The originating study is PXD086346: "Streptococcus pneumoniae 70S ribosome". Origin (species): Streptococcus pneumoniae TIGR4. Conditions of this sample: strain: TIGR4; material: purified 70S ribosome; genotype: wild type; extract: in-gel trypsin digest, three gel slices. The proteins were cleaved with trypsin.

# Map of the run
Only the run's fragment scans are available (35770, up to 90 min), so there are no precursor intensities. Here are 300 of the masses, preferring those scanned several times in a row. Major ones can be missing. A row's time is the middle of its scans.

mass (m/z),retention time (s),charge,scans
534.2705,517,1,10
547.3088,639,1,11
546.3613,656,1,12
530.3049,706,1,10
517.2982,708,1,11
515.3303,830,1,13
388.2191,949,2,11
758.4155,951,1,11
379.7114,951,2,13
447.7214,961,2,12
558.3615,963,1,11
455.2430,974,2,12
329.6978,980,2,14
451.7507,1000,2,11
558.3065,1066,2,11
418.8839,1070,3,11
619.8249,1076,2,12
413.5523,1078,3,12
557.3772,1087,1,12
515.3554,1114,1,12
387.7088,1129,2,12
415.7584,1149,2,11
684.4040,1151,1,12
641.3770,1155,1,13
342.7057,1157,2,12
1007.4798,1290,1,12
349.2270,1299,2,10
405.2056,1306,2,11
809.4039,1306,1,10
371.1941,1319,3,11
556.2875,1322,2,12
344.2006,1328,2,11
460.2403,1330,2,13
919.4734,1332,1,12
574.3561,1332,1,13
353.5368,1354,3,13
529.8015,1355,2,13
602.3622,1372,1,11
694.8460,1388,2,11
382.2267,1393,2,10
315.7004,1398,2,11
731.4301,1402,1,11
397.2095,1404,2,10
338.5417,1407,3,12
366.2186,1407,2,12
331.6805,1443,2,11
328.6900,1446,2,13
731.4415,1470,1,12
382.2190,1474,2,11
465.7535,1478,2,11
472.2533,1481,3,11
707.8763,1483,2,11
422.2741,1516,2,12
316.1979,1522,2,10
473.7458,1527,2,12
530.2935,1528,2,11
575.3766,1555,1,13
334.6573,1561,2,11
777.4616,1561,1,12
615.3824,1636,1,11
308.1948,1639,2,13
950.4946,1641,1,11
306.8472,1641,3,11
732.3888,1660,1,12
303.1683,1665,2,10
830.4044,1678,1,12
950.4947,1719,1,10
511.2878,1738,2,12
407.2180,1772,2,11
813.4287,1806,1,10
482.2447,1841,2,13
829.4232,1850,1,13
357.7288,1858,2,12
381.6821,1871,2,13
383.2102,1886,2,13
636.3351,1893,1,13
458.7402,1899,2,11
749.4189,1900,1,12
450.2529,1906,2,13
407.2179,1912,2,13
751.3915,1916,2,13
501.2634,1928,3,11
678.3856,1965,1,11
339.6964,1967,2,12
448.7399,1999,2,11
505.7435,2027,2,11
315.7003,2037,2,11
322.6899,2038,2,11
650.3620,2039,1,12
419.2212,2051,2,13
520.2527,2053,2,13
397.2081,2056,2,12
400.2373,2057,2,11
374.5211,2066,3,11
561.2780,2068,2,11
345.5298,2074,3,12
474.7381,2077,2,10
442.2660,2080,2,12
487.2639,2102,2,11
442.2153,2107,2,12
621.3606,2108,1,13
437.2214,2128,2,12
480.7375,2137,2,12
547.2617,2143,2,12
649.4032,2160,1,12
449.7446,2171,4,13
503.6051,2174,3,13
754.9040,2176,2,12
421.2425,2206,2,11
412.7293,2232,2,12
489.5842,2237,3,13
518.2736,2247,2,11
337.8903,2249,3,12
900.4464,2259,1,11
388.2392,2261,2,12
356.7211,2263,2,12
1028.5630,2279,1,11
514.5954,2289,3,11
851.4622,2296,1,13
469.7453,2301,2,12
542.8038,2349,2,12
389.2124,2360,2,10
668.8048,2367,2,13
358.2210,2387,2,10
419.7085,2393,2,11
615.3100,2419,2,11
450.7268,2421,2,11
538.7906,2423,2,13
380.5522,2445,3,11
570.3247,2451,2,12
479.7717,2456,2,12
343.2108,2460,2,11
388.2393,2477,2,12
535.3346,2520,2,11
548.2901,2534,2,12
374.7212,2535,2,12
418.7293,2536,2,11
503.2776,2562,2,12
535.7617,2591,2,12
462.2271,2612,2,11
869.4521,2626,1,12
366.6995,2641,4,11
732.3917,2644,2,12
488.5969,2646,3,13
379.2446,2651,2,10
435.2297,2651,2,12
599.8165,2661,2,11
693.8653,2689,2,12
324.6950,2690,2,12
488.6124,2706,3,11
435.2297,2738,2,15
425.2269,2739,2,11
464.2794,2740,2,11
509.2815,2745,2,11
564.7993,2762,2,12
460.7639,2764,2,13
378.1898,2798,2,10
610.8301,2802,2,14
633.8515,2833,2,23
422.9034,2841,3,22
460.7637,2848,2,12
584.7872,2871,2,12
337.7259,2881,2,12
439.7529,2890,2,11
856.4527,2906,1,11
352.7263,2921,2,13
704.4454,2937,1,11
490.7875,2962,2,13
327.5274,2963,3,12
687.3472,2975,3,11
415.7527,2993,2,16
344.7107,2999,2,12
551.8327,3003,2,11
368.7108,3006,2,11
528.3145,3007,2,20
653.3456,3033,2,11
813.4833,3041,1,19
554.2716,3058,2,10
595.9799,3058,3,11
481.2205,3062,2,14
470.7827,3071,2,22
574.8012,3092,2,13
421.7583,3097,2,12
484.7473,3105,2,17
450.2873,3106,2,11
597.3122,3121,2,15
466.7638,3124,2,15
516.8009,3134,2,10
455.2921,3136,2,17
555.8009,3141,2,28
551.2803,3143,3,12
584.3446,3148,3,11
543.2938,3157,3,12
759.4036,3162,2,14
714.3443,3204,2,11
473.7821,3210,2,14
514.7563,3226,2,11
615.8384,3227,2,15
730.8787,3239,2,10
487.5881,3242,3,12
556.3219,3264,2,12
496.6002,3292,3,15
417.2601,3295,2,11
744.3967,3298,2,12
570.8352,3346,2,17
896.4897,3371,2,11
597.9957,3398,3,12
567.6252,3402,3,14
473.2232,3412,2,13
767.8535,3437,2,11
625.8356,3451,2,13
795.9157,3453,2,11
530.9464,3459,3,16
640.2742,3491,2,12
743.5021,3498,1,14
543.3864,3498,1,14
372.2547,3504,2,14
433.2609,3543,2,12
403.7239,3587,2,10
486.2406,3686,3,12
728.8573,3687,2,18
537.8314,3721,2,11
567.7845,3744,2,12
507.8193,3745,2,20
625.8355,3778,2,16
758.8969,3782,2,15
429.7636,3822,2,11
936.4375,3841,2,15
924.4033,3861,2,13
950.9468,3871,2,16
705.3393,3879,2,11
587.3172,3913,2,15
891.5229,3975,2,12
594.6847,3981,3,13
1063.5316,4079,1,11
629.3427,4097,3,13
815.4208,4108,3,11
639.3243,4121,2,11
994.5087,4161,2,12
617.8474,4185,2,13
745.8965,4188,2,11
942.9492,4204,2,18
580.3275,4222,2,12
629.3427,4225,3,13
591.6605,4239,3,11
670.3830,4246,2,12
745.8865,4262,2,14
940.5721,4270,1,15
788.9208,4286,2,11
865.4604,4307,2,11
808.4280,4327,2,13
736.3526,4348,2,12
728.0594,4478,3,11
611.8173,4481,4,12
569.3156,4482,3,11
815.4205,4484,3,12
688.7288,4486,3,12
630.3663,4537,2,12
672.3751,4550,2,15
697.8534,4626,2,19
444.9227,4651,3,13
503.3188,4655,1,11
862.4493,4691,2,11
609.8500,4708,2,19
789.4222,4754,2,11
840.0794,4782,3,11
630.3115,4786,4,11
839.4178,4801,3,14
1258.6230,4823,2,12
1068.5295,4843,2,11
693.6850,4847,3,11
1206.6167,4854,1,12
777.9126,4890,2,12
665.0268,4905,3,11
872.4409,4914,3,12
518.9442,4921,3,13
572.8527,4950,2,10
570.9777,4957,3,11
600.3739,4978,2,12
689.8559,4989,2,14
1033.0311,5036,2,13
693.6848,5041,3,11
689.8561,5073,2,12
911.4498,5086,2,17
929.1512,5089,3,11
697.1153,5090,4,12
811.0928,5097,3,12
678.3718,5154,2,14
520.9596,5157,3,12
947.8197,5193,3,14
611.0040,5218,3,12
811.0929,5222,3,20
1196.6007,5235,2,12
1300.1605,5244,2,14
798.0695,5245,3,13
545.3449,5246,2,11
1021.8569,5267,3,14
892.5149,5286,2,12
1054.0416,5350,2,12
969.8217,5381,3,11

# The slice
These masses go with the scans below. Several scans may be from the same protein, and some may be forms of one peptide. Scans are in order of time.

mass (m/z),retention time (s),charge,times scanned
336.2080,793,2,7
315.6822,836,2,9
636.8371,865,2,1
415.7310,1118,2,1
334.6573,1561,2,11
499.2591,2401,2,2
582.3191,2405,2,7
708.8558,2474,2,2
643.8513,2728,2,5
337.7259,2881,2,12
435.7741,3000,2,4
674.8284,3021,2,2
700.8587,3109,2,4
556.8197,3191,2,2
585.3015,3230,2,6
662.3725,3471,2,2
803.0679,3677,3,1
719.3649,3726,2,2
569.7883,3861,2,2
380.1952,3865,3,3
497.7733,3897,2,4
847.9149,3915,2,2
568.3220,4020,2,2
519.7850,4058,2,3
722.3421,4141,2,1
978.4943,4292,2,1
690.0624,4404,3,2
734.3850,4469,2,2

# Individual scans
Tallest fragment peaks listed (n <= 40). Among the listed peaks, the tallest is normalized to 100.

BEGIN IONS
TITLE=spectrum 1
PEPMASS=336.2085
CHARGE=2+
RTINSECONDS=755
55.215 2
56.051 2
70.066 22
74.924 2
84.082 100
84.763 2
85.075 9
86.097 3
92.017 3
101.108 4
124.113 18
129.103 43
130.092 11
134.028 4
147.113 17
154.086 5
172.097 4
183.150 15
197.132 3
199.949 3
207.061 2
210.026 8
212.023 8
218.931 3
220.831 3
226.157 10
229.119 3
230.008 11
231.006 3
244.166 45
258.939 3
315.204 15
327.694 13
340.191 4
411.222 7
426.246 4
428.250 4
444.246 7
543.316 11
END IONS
Explained peaks: nothing assigned
Putative IDs: unidentified

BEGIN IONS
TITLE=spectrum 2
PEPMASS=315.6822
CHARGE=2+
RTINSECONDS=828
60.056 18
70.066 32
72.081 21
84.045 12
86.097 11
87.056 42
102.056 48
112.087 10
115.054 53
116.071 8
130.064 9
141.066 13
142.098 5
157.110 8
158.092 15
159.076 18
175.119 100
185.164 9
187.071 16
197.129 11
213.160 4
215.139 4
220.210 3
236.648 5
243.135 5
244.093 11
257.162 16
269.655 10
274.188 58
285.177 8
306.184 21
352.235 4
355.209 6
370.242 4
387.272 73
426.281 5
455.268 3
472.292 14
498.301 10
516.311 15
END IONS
Explained peaks: {"72.08": "imm. V", "84.05": "imm. Q-NH3", "87.06": "a2+", "158.09": "a3+", "516.31": "y5+"}
Putative IDs:
1. GGAAQVK, 25%
Source protein: Glycosyltransferase (GM544_11735, A0A6G2DNL7), if the peptide is right

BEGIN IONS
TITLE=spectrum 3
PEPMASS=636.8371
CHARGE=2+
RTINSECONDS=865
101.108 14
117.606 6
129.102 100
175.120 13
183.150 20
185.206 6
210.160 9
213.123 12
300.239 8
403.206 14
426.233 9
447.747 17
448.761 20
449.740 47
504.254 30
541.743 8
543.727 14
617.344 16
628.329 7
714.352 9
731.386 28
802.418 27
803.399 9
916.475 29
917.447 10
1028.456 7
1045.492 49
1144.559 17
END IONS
Explained peaks: {"101.11": "a1+", "175.12": "y1+", "210.16": "b2-H2O+", "403.21": "y4+", "504.25": "y5+", "617.34": "y6+", "628.33": "prec-NH3++", "714.35": "y7-NH3+", "731.39": "y7+", "802.42": "y8+", "916.48": "y9+", "1028.46": "y10-NH3+", "1045.49": "y10+", "1144.56": "y11+"}
Putative IDs:
1. KVENANLTGGNR, 99%
Source protein: ABC transporter, permease protein (SP_0787, A0A0H2UPB4)

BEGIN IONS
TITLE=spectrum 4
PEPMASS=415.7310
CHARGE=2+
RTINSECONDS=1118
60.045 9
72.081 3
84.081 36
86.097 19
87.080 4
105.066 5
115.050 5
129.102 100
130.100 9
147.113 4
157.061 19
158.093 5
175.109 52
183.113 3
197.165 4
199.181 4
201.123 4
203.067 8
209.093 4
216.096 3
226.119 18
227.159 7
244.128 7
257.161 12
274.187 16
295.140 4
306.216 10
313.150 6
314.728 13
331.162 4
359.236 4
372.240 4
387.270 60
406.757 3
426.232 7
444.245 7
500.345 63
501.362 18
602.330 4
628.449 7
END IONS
Explained peaks: nothing assigned
Putative IDs: none found

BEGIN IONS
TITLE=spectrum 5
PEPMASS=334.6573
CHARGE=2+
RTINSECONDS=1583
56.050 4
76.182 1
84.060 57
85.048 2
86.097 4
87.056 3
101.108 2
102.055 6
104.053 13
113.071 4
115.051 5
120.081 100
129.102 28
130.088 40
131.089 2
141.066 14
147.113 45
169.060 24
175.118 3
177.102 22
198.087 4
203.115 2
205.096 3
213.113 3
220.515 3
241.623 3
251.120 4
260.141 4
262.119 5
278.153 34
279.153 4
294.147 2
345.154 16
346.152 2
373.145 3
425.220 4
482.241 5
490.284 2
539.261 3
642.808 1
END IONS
Explained peaks: nothing assigned
Putative IDs: no peptide assigned

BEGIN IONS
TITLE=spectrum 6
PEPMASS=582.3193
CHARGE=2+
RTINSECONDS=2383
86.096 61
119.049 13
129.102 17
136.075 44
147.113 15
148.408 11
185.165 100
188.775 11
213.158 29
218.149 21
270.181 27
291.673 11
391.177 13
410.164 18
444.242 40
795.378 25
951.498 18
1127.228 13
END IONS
Explained peaks: {"86.10": "imm. L/I", "129.10": "y1-H2O+", "136.08": "imm. Y", "147.11": "y1+", "185.17": "a2+", "213.16": "b2+", "218.15": "y2+", "270.18": "b3+", "444.24": "y4+", "795.38": "y7+"}
Putative IDs:
1. VIGVYTSPEAK, 99%
Source protein: ABC transporter, permease protein (SP_0787, A0A0H2UPB4)

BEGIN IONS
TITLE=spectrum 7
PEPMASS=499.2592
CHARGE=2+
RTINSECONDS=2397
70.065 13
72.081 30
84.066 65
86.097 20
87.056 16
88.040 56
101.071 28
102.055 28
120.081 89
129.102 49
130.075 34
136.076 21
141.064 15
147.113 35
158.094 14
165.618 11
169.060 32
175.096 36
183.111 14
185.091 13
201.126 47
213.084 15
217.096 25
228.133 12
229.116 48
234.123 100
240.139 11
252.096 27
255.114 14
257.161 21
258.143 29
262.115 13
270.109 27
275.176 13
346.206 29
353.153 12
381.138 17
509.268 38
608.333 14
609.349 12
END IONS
Explained peaks: {"72.08": "imm. V", "87.06": "a1+", "101.07": "imm. Q", "120.08": "imm. F", "129.10": "y1-H2O+", "136.08": "imm. Y", "147.11": "y1+", "234.12": "a2+", "257.16": "y2-H2O+", "258.14": "y2-NH3+", "262.12": "b2+", "275.18": "y2+", "346.21": "y3+", "509.27": "y4+", "608.33": "y5+"}
Putative IDs:
1. NFQVYAQK, 99%
Source protein: ATP synthase gamma chain (atpG, Q97PT5)

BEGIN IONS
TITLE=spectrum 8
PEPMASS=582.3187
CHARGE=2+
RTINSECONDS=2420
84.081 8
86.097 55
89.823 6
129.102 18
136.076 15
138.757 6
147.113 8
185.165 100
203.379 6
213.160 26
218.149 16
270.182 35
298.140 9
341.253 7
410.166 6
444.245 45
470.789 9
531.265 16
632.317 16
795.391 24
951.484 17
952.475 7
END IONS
Same precursor as scan 6. Shared peaks include scan 6's b2+, b3+, y1+, y2+, y4+ and y7+.
Explained peaks: {"84.08": "imm. K-NH3", "86.10": "imm. L/I", "129.10": "y1-H2O+", "136.08": "imm. Y", "147.11": "y1+", "185.17": "a2+", "213.16": "b2+", "218.15": "y2+", "270.18": "b3+", "298.14": "PEA internal", "444.25": "y4+", "632.32": "y6+", "795.39": "y7+", "951.48": "y9+"}
Putative IDs:
1. VIGVYTSPEAK, 99%
Source protein: ABC transporter, permease protein (SP_0787, A0A0H2UPB4)

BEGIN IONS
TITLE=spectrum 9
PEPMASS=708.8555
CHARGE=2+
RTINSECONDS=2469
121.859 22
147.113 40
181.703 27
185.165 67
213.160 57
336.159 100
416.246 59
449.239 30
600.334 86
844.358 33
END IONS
Explained peaks: {"147.11": "y1+", "185.17": "a2+", "213.16": "b2+", "416.25": "y4+", "600.33": "y6+"}
Putative IDs:
1. VLINDM[+15.9949]DPSPATK, 90%
Source protein: ABC transporter, ATP-binding protein (SP_1715, A0A0H2UR55)

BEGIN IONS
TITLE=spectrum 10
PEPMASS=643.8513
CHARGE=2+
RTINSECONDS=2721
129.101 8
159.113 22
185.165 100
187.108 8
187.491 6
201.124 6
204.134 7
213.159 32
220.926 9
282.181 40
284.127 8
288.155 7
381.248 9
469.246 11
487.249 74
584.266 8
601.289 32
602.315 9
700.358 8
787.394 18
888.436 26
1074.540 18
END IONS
Explained peaks: {"129.10": "y1-H2O+", "185.17": "a2+", "187.11": "y2-NH3+", "201.12": "IS internal", "204.13": "y2+", "213.16": "b2+", "282.18": "b3-H2O+", "288.16": "SVT internal", "381.25": "b4-H2O+", "469.25": "y5-H2O+", "487.25": "y5+", "584.27": "y6-NH3+", "601.29": "y6+", "700.36": "y7+", "787.39": "y8+", "888.44": "y9+", "1074.54": "y11+"}
Putative IDs:
1. VISVTSVNPGEGK, 99%
Source protein: Tyrosine-protein kinase CpsD (cpsD, Q9AHD2)

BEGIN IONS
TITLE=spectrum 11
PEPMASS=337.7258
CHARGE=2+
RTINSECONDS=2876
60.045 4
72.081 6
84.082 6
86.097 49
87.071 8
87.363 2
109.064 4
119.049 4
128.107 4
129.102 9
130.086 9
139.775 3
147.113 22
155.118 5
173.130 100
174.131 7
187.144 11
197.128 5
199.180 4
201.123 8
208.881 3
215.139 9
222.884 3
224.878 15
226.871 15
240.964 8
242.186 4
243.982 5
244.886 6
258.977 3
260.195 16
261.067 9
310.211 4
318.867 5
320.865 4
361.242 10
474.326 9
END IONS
Explained peaks: nothing assigned
Putative IDs: no peptide assigned

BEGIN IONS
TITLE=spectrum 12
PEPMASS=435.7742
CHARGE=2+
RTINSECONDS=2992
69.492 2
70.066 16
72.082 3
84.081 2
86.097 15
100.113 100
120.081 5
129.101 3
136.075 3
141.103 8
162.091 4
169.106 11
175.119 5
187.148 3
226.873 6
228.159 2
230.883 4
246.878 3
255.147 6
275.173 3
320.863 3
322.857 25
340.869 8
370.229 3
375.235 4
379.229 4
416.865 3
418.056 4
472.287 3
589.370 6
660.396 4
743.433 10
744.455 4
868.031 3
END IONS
Explained peaks: {"70.07": "imm. P", "86.10": "imm. L/I", "175.12": "y1+", "370.23": "y7-H2O++", "375.24": "y3+", "379.23": "y7++", "589.37": "y5+", "660.40": "y6+"}
Putative IDs:
1. IPATILSR, 99%
Source protein: DNA-directed DNA polymerase (dnaX, A0A0H2UPM2)

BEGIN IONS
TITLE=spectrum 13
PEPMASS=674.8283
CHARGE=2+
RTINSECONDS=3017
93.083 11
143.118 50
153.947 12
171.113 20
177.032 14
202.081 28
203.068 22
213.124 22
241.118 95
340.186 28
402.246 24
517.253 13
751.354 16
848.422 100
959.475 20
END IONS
Explained peaks: {"143.12": "a2+", "171.11": "b2+", "203.07": "SD internal", "402.25": "y3+", "848.42": "y7+", "959.48": "y8-NH3+"}
Putative IDs:
1. GLSDQPSFDQVR, 90%
Source protein: ATP synthase gamma chain (atpG, Q97PT5)

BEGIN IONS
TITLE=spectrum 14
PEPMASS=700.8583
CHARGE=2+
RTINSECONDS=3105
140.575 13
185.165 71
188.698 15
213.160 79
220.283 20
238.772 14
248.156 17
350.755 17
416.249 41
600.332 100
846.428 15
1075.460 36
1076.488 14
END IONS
Against scan 9, the neutral mass is about 15.99 Da lighter. Shared peaks include scan 9's b2+, y4+ and y6+.
Explained peaks: {"185.17": "a2+", "213.16": "b2+", "248.16": "y2+", "416.25": "y4+", "600.33": "y6+", "1075.46": "y10+"}
Putative IDs:
1. VLINDMDPSPATK, 90%
Source protein: ABC transporter, ATP-binding protein (SP_1715, A0A0H2UR55)

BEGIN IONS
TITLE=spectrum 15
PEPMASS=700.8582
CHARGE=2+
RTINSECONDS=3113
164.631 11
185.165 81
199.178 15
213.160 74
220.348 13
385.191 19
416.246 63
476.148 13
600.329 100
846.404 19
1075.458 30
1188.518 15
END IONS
The same precursor as scan 14 and at about the same time. Shared peaks include scan 14's b2+, y4+, y6+ and y10+.
Explained peaks: {"185.17": "a2+", "213.16": "b2+", "416.25": "y4+", "600.33": "y6+", "846.40": "y8+", "1075.46": "y10+"}
Putative IDs:
1. VLINDMDPSPATK, 90%
Source protein: ABC transporter, ATP-binding protein (SP_1715, A0A0H2UR55)

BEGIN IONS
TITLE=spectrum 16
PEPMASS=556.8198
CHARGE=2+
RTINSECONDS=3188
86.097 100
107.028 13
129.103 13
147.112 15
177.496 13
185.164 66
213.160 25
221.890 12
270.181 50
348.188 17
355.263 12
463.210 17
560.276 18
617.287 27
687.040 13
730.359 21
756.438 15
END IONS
Explained peaks: {"86.10": "imm. L/I", "129.10": "y1-H2O+", "147.11": "y1+", "185.16": "a2+", "213.16": "b2+", "270.18": "b3+", "348.19": "y4+", "463.21": "y5+", "560.28": "y6+", "617.29": "y7+", "730.36": "y8+"}
Putative IDs:
1. IVGLLGPN[+0.9840]GSGK, 98%
Source protein: ABC transporter, ATP-binding protein (SP_1715, A0A0H2UR55)

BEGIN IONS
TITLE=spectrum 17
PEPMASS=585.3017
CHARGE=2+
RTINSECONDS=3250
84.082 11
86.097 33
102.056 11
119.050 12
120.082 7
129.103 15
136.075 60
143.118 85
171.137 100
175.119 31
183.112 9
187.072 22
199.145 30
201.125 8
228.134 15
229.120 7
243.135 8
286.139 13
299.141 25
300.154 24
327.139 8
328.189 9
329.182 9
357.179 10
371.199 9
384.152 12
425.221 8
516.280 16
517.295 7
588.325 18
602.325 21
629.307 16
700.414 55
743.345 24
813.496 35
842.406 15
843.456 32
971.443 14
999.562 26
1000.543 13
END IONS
Explained peaks: {"102.06": "imm. E", "120.08": "imm. F", "136.08": "imm. Y", "175.12": "y1+", "199.15": "b2+", "328.19": "b3+", "425.22": "y3+", "629.31": "y5+", "743.35": "y6+", "842.41": "y7+", "971.44": "y8+"}
Putative IDs:
1. VVEVNGFSYR, 99%
Source protein: ABC transporter, permease protein (SP_0787, A0A0H2UPB4)
Probably mixed in: AVGELLANQVR, 2+, precursor 585.33. Ions: b3+ 228.13, b4+ 357.18, y6+ 700.41, y7+ 813.50, y9+ 999.56

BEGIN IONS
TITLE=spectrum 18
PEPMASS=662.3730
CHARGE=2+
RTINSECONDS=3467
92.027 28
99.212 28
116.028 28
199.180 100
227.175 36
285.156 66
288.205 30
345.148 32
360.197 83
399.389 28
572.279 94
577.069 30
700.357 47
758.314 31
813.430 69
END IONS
Explained peaks: {"199.18": "a2+", "227.18": "b2+", "285.16": "ING internal", "360.20": "y3+", "572.28": "y5+", "813.43": "y7+"}
Putative IDs:
1. LINGLLQPDQGR, 90%
Source protein: ABC transporter, ATP-binding protein (SP_1715, A0A0H2UR55)

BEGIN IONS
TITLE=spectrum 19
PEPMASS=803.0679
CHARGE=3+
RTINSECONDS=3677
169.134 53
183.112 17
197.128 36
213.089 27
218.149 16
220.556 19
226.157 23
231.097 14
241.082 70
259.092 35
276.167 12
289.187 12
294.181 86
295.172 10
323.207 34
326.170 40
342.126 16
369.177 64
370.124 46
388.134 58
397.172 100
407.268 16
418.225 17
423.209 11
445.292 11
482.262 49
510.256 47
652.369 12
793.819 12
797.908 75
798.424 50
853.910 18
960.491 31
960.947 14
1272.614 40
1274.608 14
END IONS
Explained peaks: {"218.15": "y2+", "231.10": "a2+", "241.08": "b2-H2O+", "259.09": "b2+", "289.19": "y3+", "323.21": "PPK internal", "326.17": "EVP internal", "370.12": "b3-H2O+", "388.13": "b3+", "418.23": "y4+", "797.91": "y14++", "853.91": "y15-NH3++", "960.49": "y17++", "1272.61": "y11+"}
Putative IDs:
1. EEEVPVEPPKPQESWVQEAAK isolated at M+1, 90%
Source protein: ABC transporter, permease protein (SP_0787, A0A0H2UPB4)

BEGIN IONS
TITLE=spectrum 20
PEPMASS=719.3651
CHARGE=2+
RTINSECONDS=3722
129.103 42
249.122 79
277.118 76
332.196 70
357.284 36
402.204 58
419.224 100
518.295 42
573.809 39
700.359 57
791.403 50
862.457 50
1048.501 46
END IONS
Explained peaks: {"249.12": "a2+", "277.12": "b2+", "332.20": "FLA internal", "518.30": "y4+", "862.46": "y8+"}
Putative IDs:
1. EFLADASSVELTR, 90%
Source protein: Protease HtpX homolog (htpX, Q97QD6)

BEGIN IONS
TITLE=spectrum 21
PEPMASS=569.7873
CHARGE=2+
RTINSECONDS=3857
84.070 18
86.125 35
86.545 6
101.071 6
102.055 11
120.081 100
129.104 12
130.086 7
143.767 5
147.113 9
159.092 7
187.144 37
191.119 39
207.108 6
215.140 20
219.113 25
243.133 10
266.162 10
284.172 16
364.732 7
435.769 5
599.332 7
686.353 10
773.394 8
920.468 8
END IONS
Explained peaks: {"120.08": "imm. F", "129.10": "y1-H2O+", "130.09": "y1-NH3+", "147.11": "y1+", "191.12": "a2+", "219.11": "b2+", "266.16": "y2-H2O+", "284.17": "y2+", "599.33": "y5+", "773.39": "y7+", "920.47": "y8+"}
Putative IDs:
1. FAFSSIMAHK, 99%
Source protein: ABC transporter, permease protein (SP_0787, A0A0H2UPB4)

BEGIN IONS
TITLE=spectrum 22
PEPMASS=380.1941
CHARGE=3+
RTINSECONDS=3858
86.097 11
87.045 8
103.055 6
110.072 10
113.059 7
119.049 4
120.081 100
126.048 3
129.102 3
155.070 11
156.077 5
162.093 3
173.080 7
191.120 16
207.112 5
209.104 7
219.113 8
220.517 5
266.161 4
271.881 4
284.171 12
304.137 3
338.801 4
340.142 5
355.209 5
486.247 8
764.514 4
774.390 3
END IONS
Explained peaks: {"86.10": "imm. L/I", "110.07": "imm. H", "120.08": "imm. F", "129.10": "y1-H2O+", "191.12": "a2+", "209.10": "AH internal", "219.11": "b2+", "266.16": "y2-H2O+", "284.17": "y2+", "340.14": "MAH internal", "355.21": "y3+", "486.25": "y4+"}
Putative IDs:
1. FAFSSIMAHK, 90%
Source protein: ABC transporter, permease protein (SP_0787, A0A0H2UPB4)

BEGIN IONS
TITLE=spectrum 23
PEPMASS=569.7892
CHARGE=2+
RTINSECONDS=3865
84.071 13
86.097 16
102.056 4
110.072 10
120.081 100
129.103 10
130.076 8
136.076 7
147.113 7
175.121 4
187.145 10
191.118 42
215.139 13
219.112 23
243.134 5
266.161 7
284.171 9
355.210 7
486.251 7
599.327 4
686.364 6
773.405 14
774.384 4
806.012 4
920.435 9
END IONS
Same neutral mass as scan 22, in a different charge state and at about the same time. The peaks in common include that scan's b2+, y2+, y3+ and y4+.
Explained peaks: {"86.10": "imm. L/I", "110.07": "imm. H", "120.08": "imm. F", "129.10": "y1-H2O+", "147.11": "y1+", "191.12": "a2+", "219.11": "b2+", "266.16": "y2-H2O+", "284.17": "y2+", "355.21": "y3+", "486.25": "y4+", "599.33": "y5+", "686.36": "y6+", "773.41": "y7+"}
Putative IDs:
1. FAFSSIMAHK, 99%
Source protein: ABC transporter, permease protein (SP_0787, A0A0H2UPB4)

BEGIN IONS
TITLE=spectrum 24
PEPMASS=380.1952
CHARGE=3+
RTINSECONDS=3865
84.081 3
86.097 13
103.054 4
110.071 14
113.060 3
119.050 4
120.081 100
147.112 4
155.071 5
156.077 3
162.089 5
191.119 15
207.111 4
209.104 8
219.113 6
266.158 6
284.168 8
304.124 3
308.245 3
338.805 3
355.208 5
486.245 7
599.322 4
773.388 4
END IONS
Same neutral mass as scan 23, at another charge and at about the same time. Shared peaks include that scan's b2+, y1+, y2+, y3+, y4+, y5+ and y7+.
Explained peaks: {"84.08": "imm. K-NH3", "86.10": "imm. L/I", "110.07": "imm. H", "120.08": "imm. F", "147.11": "y1+", "191.12": "a2+", "209.10": "AH internal", "219.11": "b2+", "266.16": "y2-H2O+", "284.17": "y2+", "355.21": "y3+", "486.25": "y4+", "599.32": "y5+", "773.39": "y7+"}
Putative IDs:
1. FAFSSIMAHK, 99%
Source protein: ABC transporter, permease protein (SP_0787, A0A0H2UPB4)

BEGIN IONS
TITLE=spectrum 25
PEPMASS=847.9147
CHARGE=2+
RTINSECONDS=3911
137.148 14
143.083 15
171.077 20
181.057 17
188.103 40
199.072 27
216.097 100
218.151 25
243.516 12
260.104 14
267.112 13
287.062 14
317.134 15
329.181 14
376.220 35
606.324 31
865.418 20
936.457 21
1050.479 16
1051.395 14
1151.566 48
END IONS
Explained peaks: {"188.10": "a2+", "199.07": "b2-NH3+", "216.10": "b2+", "218.15": "y2+", "260.10": "MQ internal", "329.18": "SQI internal", "376.22": "y4+", "606.32": "y6+", "865.42": "y8+", "936.46": "y9+", "1151.57": "y11+"}
Putative IDs:
1. NTSQITNAMQMVSAAK, 90%
Source protein: ATP synthase gamma chain (atpG, Q97PT5)

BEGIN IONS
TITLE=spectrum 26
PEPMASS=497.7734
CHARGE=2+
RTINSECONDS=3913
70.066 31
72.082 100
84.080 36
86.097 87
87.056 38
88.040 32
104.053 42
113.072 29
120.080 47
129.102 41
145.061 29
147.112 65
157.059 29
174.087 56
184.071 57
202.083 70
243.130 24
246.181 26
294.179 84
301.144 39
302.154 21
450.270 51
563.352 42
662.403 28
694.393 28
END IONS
Explained peaks: {"72.08": "imm. V", "84.08": "imm. K-NH3", "86.10": "imm. L/I", "87.06": "a1+", "104.05": "imm. M", "120.08": "imm. F", "129.10": "y1-H2O+", "147.11": "y1+", "174.09": "a2+", "184.07": "b2-H2O+", "202.08": "b2+", "294.18": "y2+", "302.15": "MLG internal", "450.27": "y4+", "563.35": "y5+", "694.39": "y6+"}
Putative IDs:
1. NSVMLGVFK, 99%
Source protein: Tyrosine-protein kinase CpsD (cpsD, Q9AHD2)

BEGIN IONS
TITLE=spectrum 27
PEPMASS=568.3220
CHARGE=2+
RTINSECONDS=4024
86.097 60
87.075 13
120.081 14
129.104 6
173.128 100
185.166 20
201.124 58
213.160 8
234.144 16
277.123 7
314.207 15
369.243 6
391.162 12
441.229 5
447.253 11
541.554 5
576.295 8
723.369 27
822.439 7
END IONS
Explained peaks: {"86.10": "imm. L/I", "120.08": "imm. F", "129.10": "y1-H2O+", "173.13": "a2+", "185.17": "LV-CO internal", "201.12": "b2+", "213.16": "LV internal", "234.14": "y2+", "314.21": "b3+", "391.16": "FEN internal", "447.25": "y4+", "576.30": "y5+", "723.37": "y6+", "822.44": "y7+"}
Putative IDs:
1. SLLVFENVSK, 99%
Source protein: ABC transporter, ATP-binding protein (SP_1715, A0A0H2UR55)

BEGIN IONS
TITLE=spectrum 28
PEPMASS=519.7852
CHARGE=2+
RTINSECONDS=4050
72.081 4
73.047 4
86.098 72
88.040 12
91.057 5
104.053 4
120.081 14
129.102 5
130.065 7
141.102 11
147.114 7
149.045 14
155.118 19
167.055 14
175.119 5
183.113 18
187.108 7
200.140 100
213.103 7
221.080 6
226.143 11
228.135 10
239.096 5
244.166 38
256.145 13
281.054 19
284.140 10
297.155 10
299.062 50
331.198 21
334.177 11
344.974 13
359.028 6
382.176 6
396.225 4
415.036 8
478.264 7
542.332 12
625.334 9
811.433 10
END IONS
Explained peaks: {"72.08": "imm. V", "86.10": "imm. L/I", "120.08": "imm. F", "129.10": "y1-H2O+", "147.11": "y1+", "187.11": "SV internal", "200.14": "a2+", "228.14": "b2+", "244.17": "y2+", "297.16": "b3-H2O+", "331.20": "y3+", "334.18": "SVF internal", "382.18": "FFS internal", "396.23": "b4-H2O+", "478.26": "y4+", "625.33": "y5+", "811.43": "y7+"}
Putative IDs:
1. NISVFFSPK, 99%
Source protein: ABC transporter, permease protein (SP_0787, A0A0H2UPB4)

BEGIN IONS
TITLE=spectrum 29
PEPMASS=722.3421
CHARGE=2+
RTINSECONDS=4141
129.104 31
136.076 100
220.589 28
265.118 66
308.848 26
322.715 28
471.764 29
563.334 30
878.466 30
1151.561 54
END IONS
Explained peaks: {"136.08": "imm. Y", "265.12": "a2+", "563.33": "y4+", "878.47": "y7+", "1151.56": "y10+"}
Putative IDs:
1. YESGESIDQLFR, 90%
Source protein: ABC transporter, ATP-binding protein (SP_1715, A0A0H2UR55)

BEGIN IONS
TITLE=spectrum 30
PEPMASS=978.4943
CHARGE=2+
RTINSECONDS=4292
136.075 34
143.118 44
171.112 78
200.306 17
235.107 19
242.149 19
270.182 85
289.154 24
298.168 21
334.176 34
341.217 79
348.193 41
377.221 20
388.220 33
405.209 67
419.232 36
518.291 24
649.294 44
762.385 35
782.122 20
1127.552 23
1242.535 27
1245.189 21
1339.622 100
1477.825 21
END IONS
Explained peaks: {"136.08": "imm. Y", "143.12": "a2+", "171.11": "b2+", "235.11": "AY internal", "270.18": "b3+", "334.18": "VAY internal", "341.22": "b4+", "348.19": "AYL internal", "649.29": "y5+", "762.39": "y6+", "1127.55": "y9+", "1339.62": "y11+"}
Putative IDs:
1. AVVAYLPDTTYLNEQMK, 90%
Source protein: ABC transporter, ATP-binding protein (SP_1715, A0A0H2UR55)

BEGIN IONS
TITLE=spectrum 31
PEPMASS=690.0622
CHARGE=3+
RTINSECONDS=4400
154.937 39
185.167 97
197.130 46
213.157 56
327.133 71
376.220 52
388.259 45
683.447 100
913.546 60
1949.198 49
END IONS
Explained peaks: {"185.17": "a2+", "197.13": "PV internal", "213.16": "b2+", "327.13": "PND internal", "376.22": "b3+", "388.26": "y3+", "683.45": "y6+", "913.55": "y8+"}
Putative IDs:
1. IVYIPNDAAVVTEPVVLQK, 90%
Source protein: DNA-directed RNA polymerase subunit beta (rpoB, Q97NQ7)

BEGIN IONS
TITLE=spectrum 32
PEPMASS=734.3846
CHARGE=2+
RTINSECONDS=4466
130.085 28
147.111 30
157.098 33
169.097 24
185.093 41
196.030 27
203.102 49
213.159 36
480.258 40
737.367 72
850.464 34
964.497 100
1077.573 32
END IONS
Explained peaks: {"185.09": "b2-H2O+", "203.10": "b2+", "480.26": "y4+", "737.37": "y6+", "850.46": "y7+", "964.50": "y8+", "1077.57": "y9+"}
Putative IDs:
1. TTTSINIAWSFAR, 99%
Source protein: Tyrosine-protein kinase CpsD (cpsD, Q9AHD2)

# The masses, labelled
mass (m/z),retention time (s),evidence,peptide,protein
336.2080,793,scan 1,unlabelled,-
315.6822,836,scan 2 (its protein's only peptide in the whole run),GGAAQVK (only a guess),"Glycosyltransferase (A0A6G2DNL7), if the peptide is right (rests on one peptide)"
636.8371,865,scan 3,KVENANLTGGNR,"ABC transporter, permease protein (A0A0H2UPB4)"
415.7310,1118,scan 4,unlabelled,-
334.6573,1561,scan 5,unlabelled,-
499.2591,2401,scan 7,NFQVYAQK,atpG
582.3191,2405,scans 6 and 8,VIGVYTSPEAK,"ABC transporter, permease protein (A0A0H2UPB4)"
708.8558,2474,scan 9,VLINDM[+15.9949]DPSPATK,"ABC transporter, ATP-binding protein (A0A0H2UR55)"
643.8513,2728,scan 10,VISVTSVNPGEGK,cpsD
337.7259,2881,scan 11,unlabelled,-
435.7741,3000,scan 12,IPATILSR,dnaX
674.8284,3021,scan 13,GLSDQPSFDQVR,atpG
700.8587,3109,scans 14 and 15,VLINDMDPSPATK,"ABC transporter, ATP-binding protein (A0A0H2UR55)"
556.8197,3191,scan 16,IVGLLGPN[+0.9840]GSGK,"ABC transporter, ATP-binding protein (A0A0H2UR55)"
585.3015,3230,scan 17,VVEVNGFSYR,"ABC transporter, permease protein (A0A0H2UPB4)"
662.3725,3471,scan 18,LINGLLQPDQGR,"ABC transporter, ATP-binding protein (A0A0H2UR55)"
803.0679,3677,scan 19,EEEVPVEPPKPQESWVQEAAK isolated at M+1,"ABC transporter, permease protein (A0A0H2UPB4)"
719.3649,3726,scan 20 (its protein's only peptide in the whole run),EFLADASSVELTR,htpX (rests on one peptide)
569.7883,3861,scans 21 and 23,FAFSSIMAHK,"ABC transporter, permease protein (A0A0H2UPB4)"
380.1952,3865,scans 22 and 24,FAFSSIMAHK,"ABC transporter, permease protein (A0A0H2UPB4)"
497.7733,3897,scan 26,NSVMLGVFK,cpsD
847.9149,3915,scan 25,NTSQITNAMQMVSAAK,atpG
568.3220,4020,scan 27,SLLVFENVSK,"ABC transporter, ATP-binding protein (A0A0H2UR55)"
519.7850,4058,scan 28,NISVFFSPK,"ABC transporter, permease protein (A0A0H2UPB4)"
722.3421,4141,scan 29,YESGESIDQLFR,"ABC transporter, ATP-binding protein (A0A0H2UR55)"
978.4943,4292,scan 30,AVVAYLPDTTYLNEQMK,"ABC transporter, ATP-binding protein (A0A0H2UR55)"
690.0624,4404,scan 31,IVYIPNDAAVVTEPVVLQK,rpoB
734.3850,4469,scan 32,TTTSINIAWSFAR,cpsD

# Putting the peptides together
- Scans 3, 6, 8, 17, 19, 21, 22, 23, 24 and 28: 6 peptides of ABC transporter, permease protein (SP_0787, A0A0H2UPB4). These scans cover residues 6-15, 56-64, 84-104, 127-138 and 187-207 of its 419 residues.
- Scans 7, 13 and 25: 3 peptides of ATP synthase gamma chain (atpG, Q97PT5). These scans cover residues 17-32, 42-49 and 142-153 of its 292 residues.
- Scans 9, 14, 15, 16, 18, 27, 29 and 30: 6 peptides of ABC transporter, ATP-binding protein (SP_1715, A0A0H2UR55). These scans cover residues 2-11, 31-42, 48-89 and 215-226 of its 492 residues.
- Scans 10, 26 and 32: 3 peptides of Tyrosine-protein kinase CpsD (cpsD, Q9AHD2). These scans cover residues 37-62 and 76-84 of its 227 residues.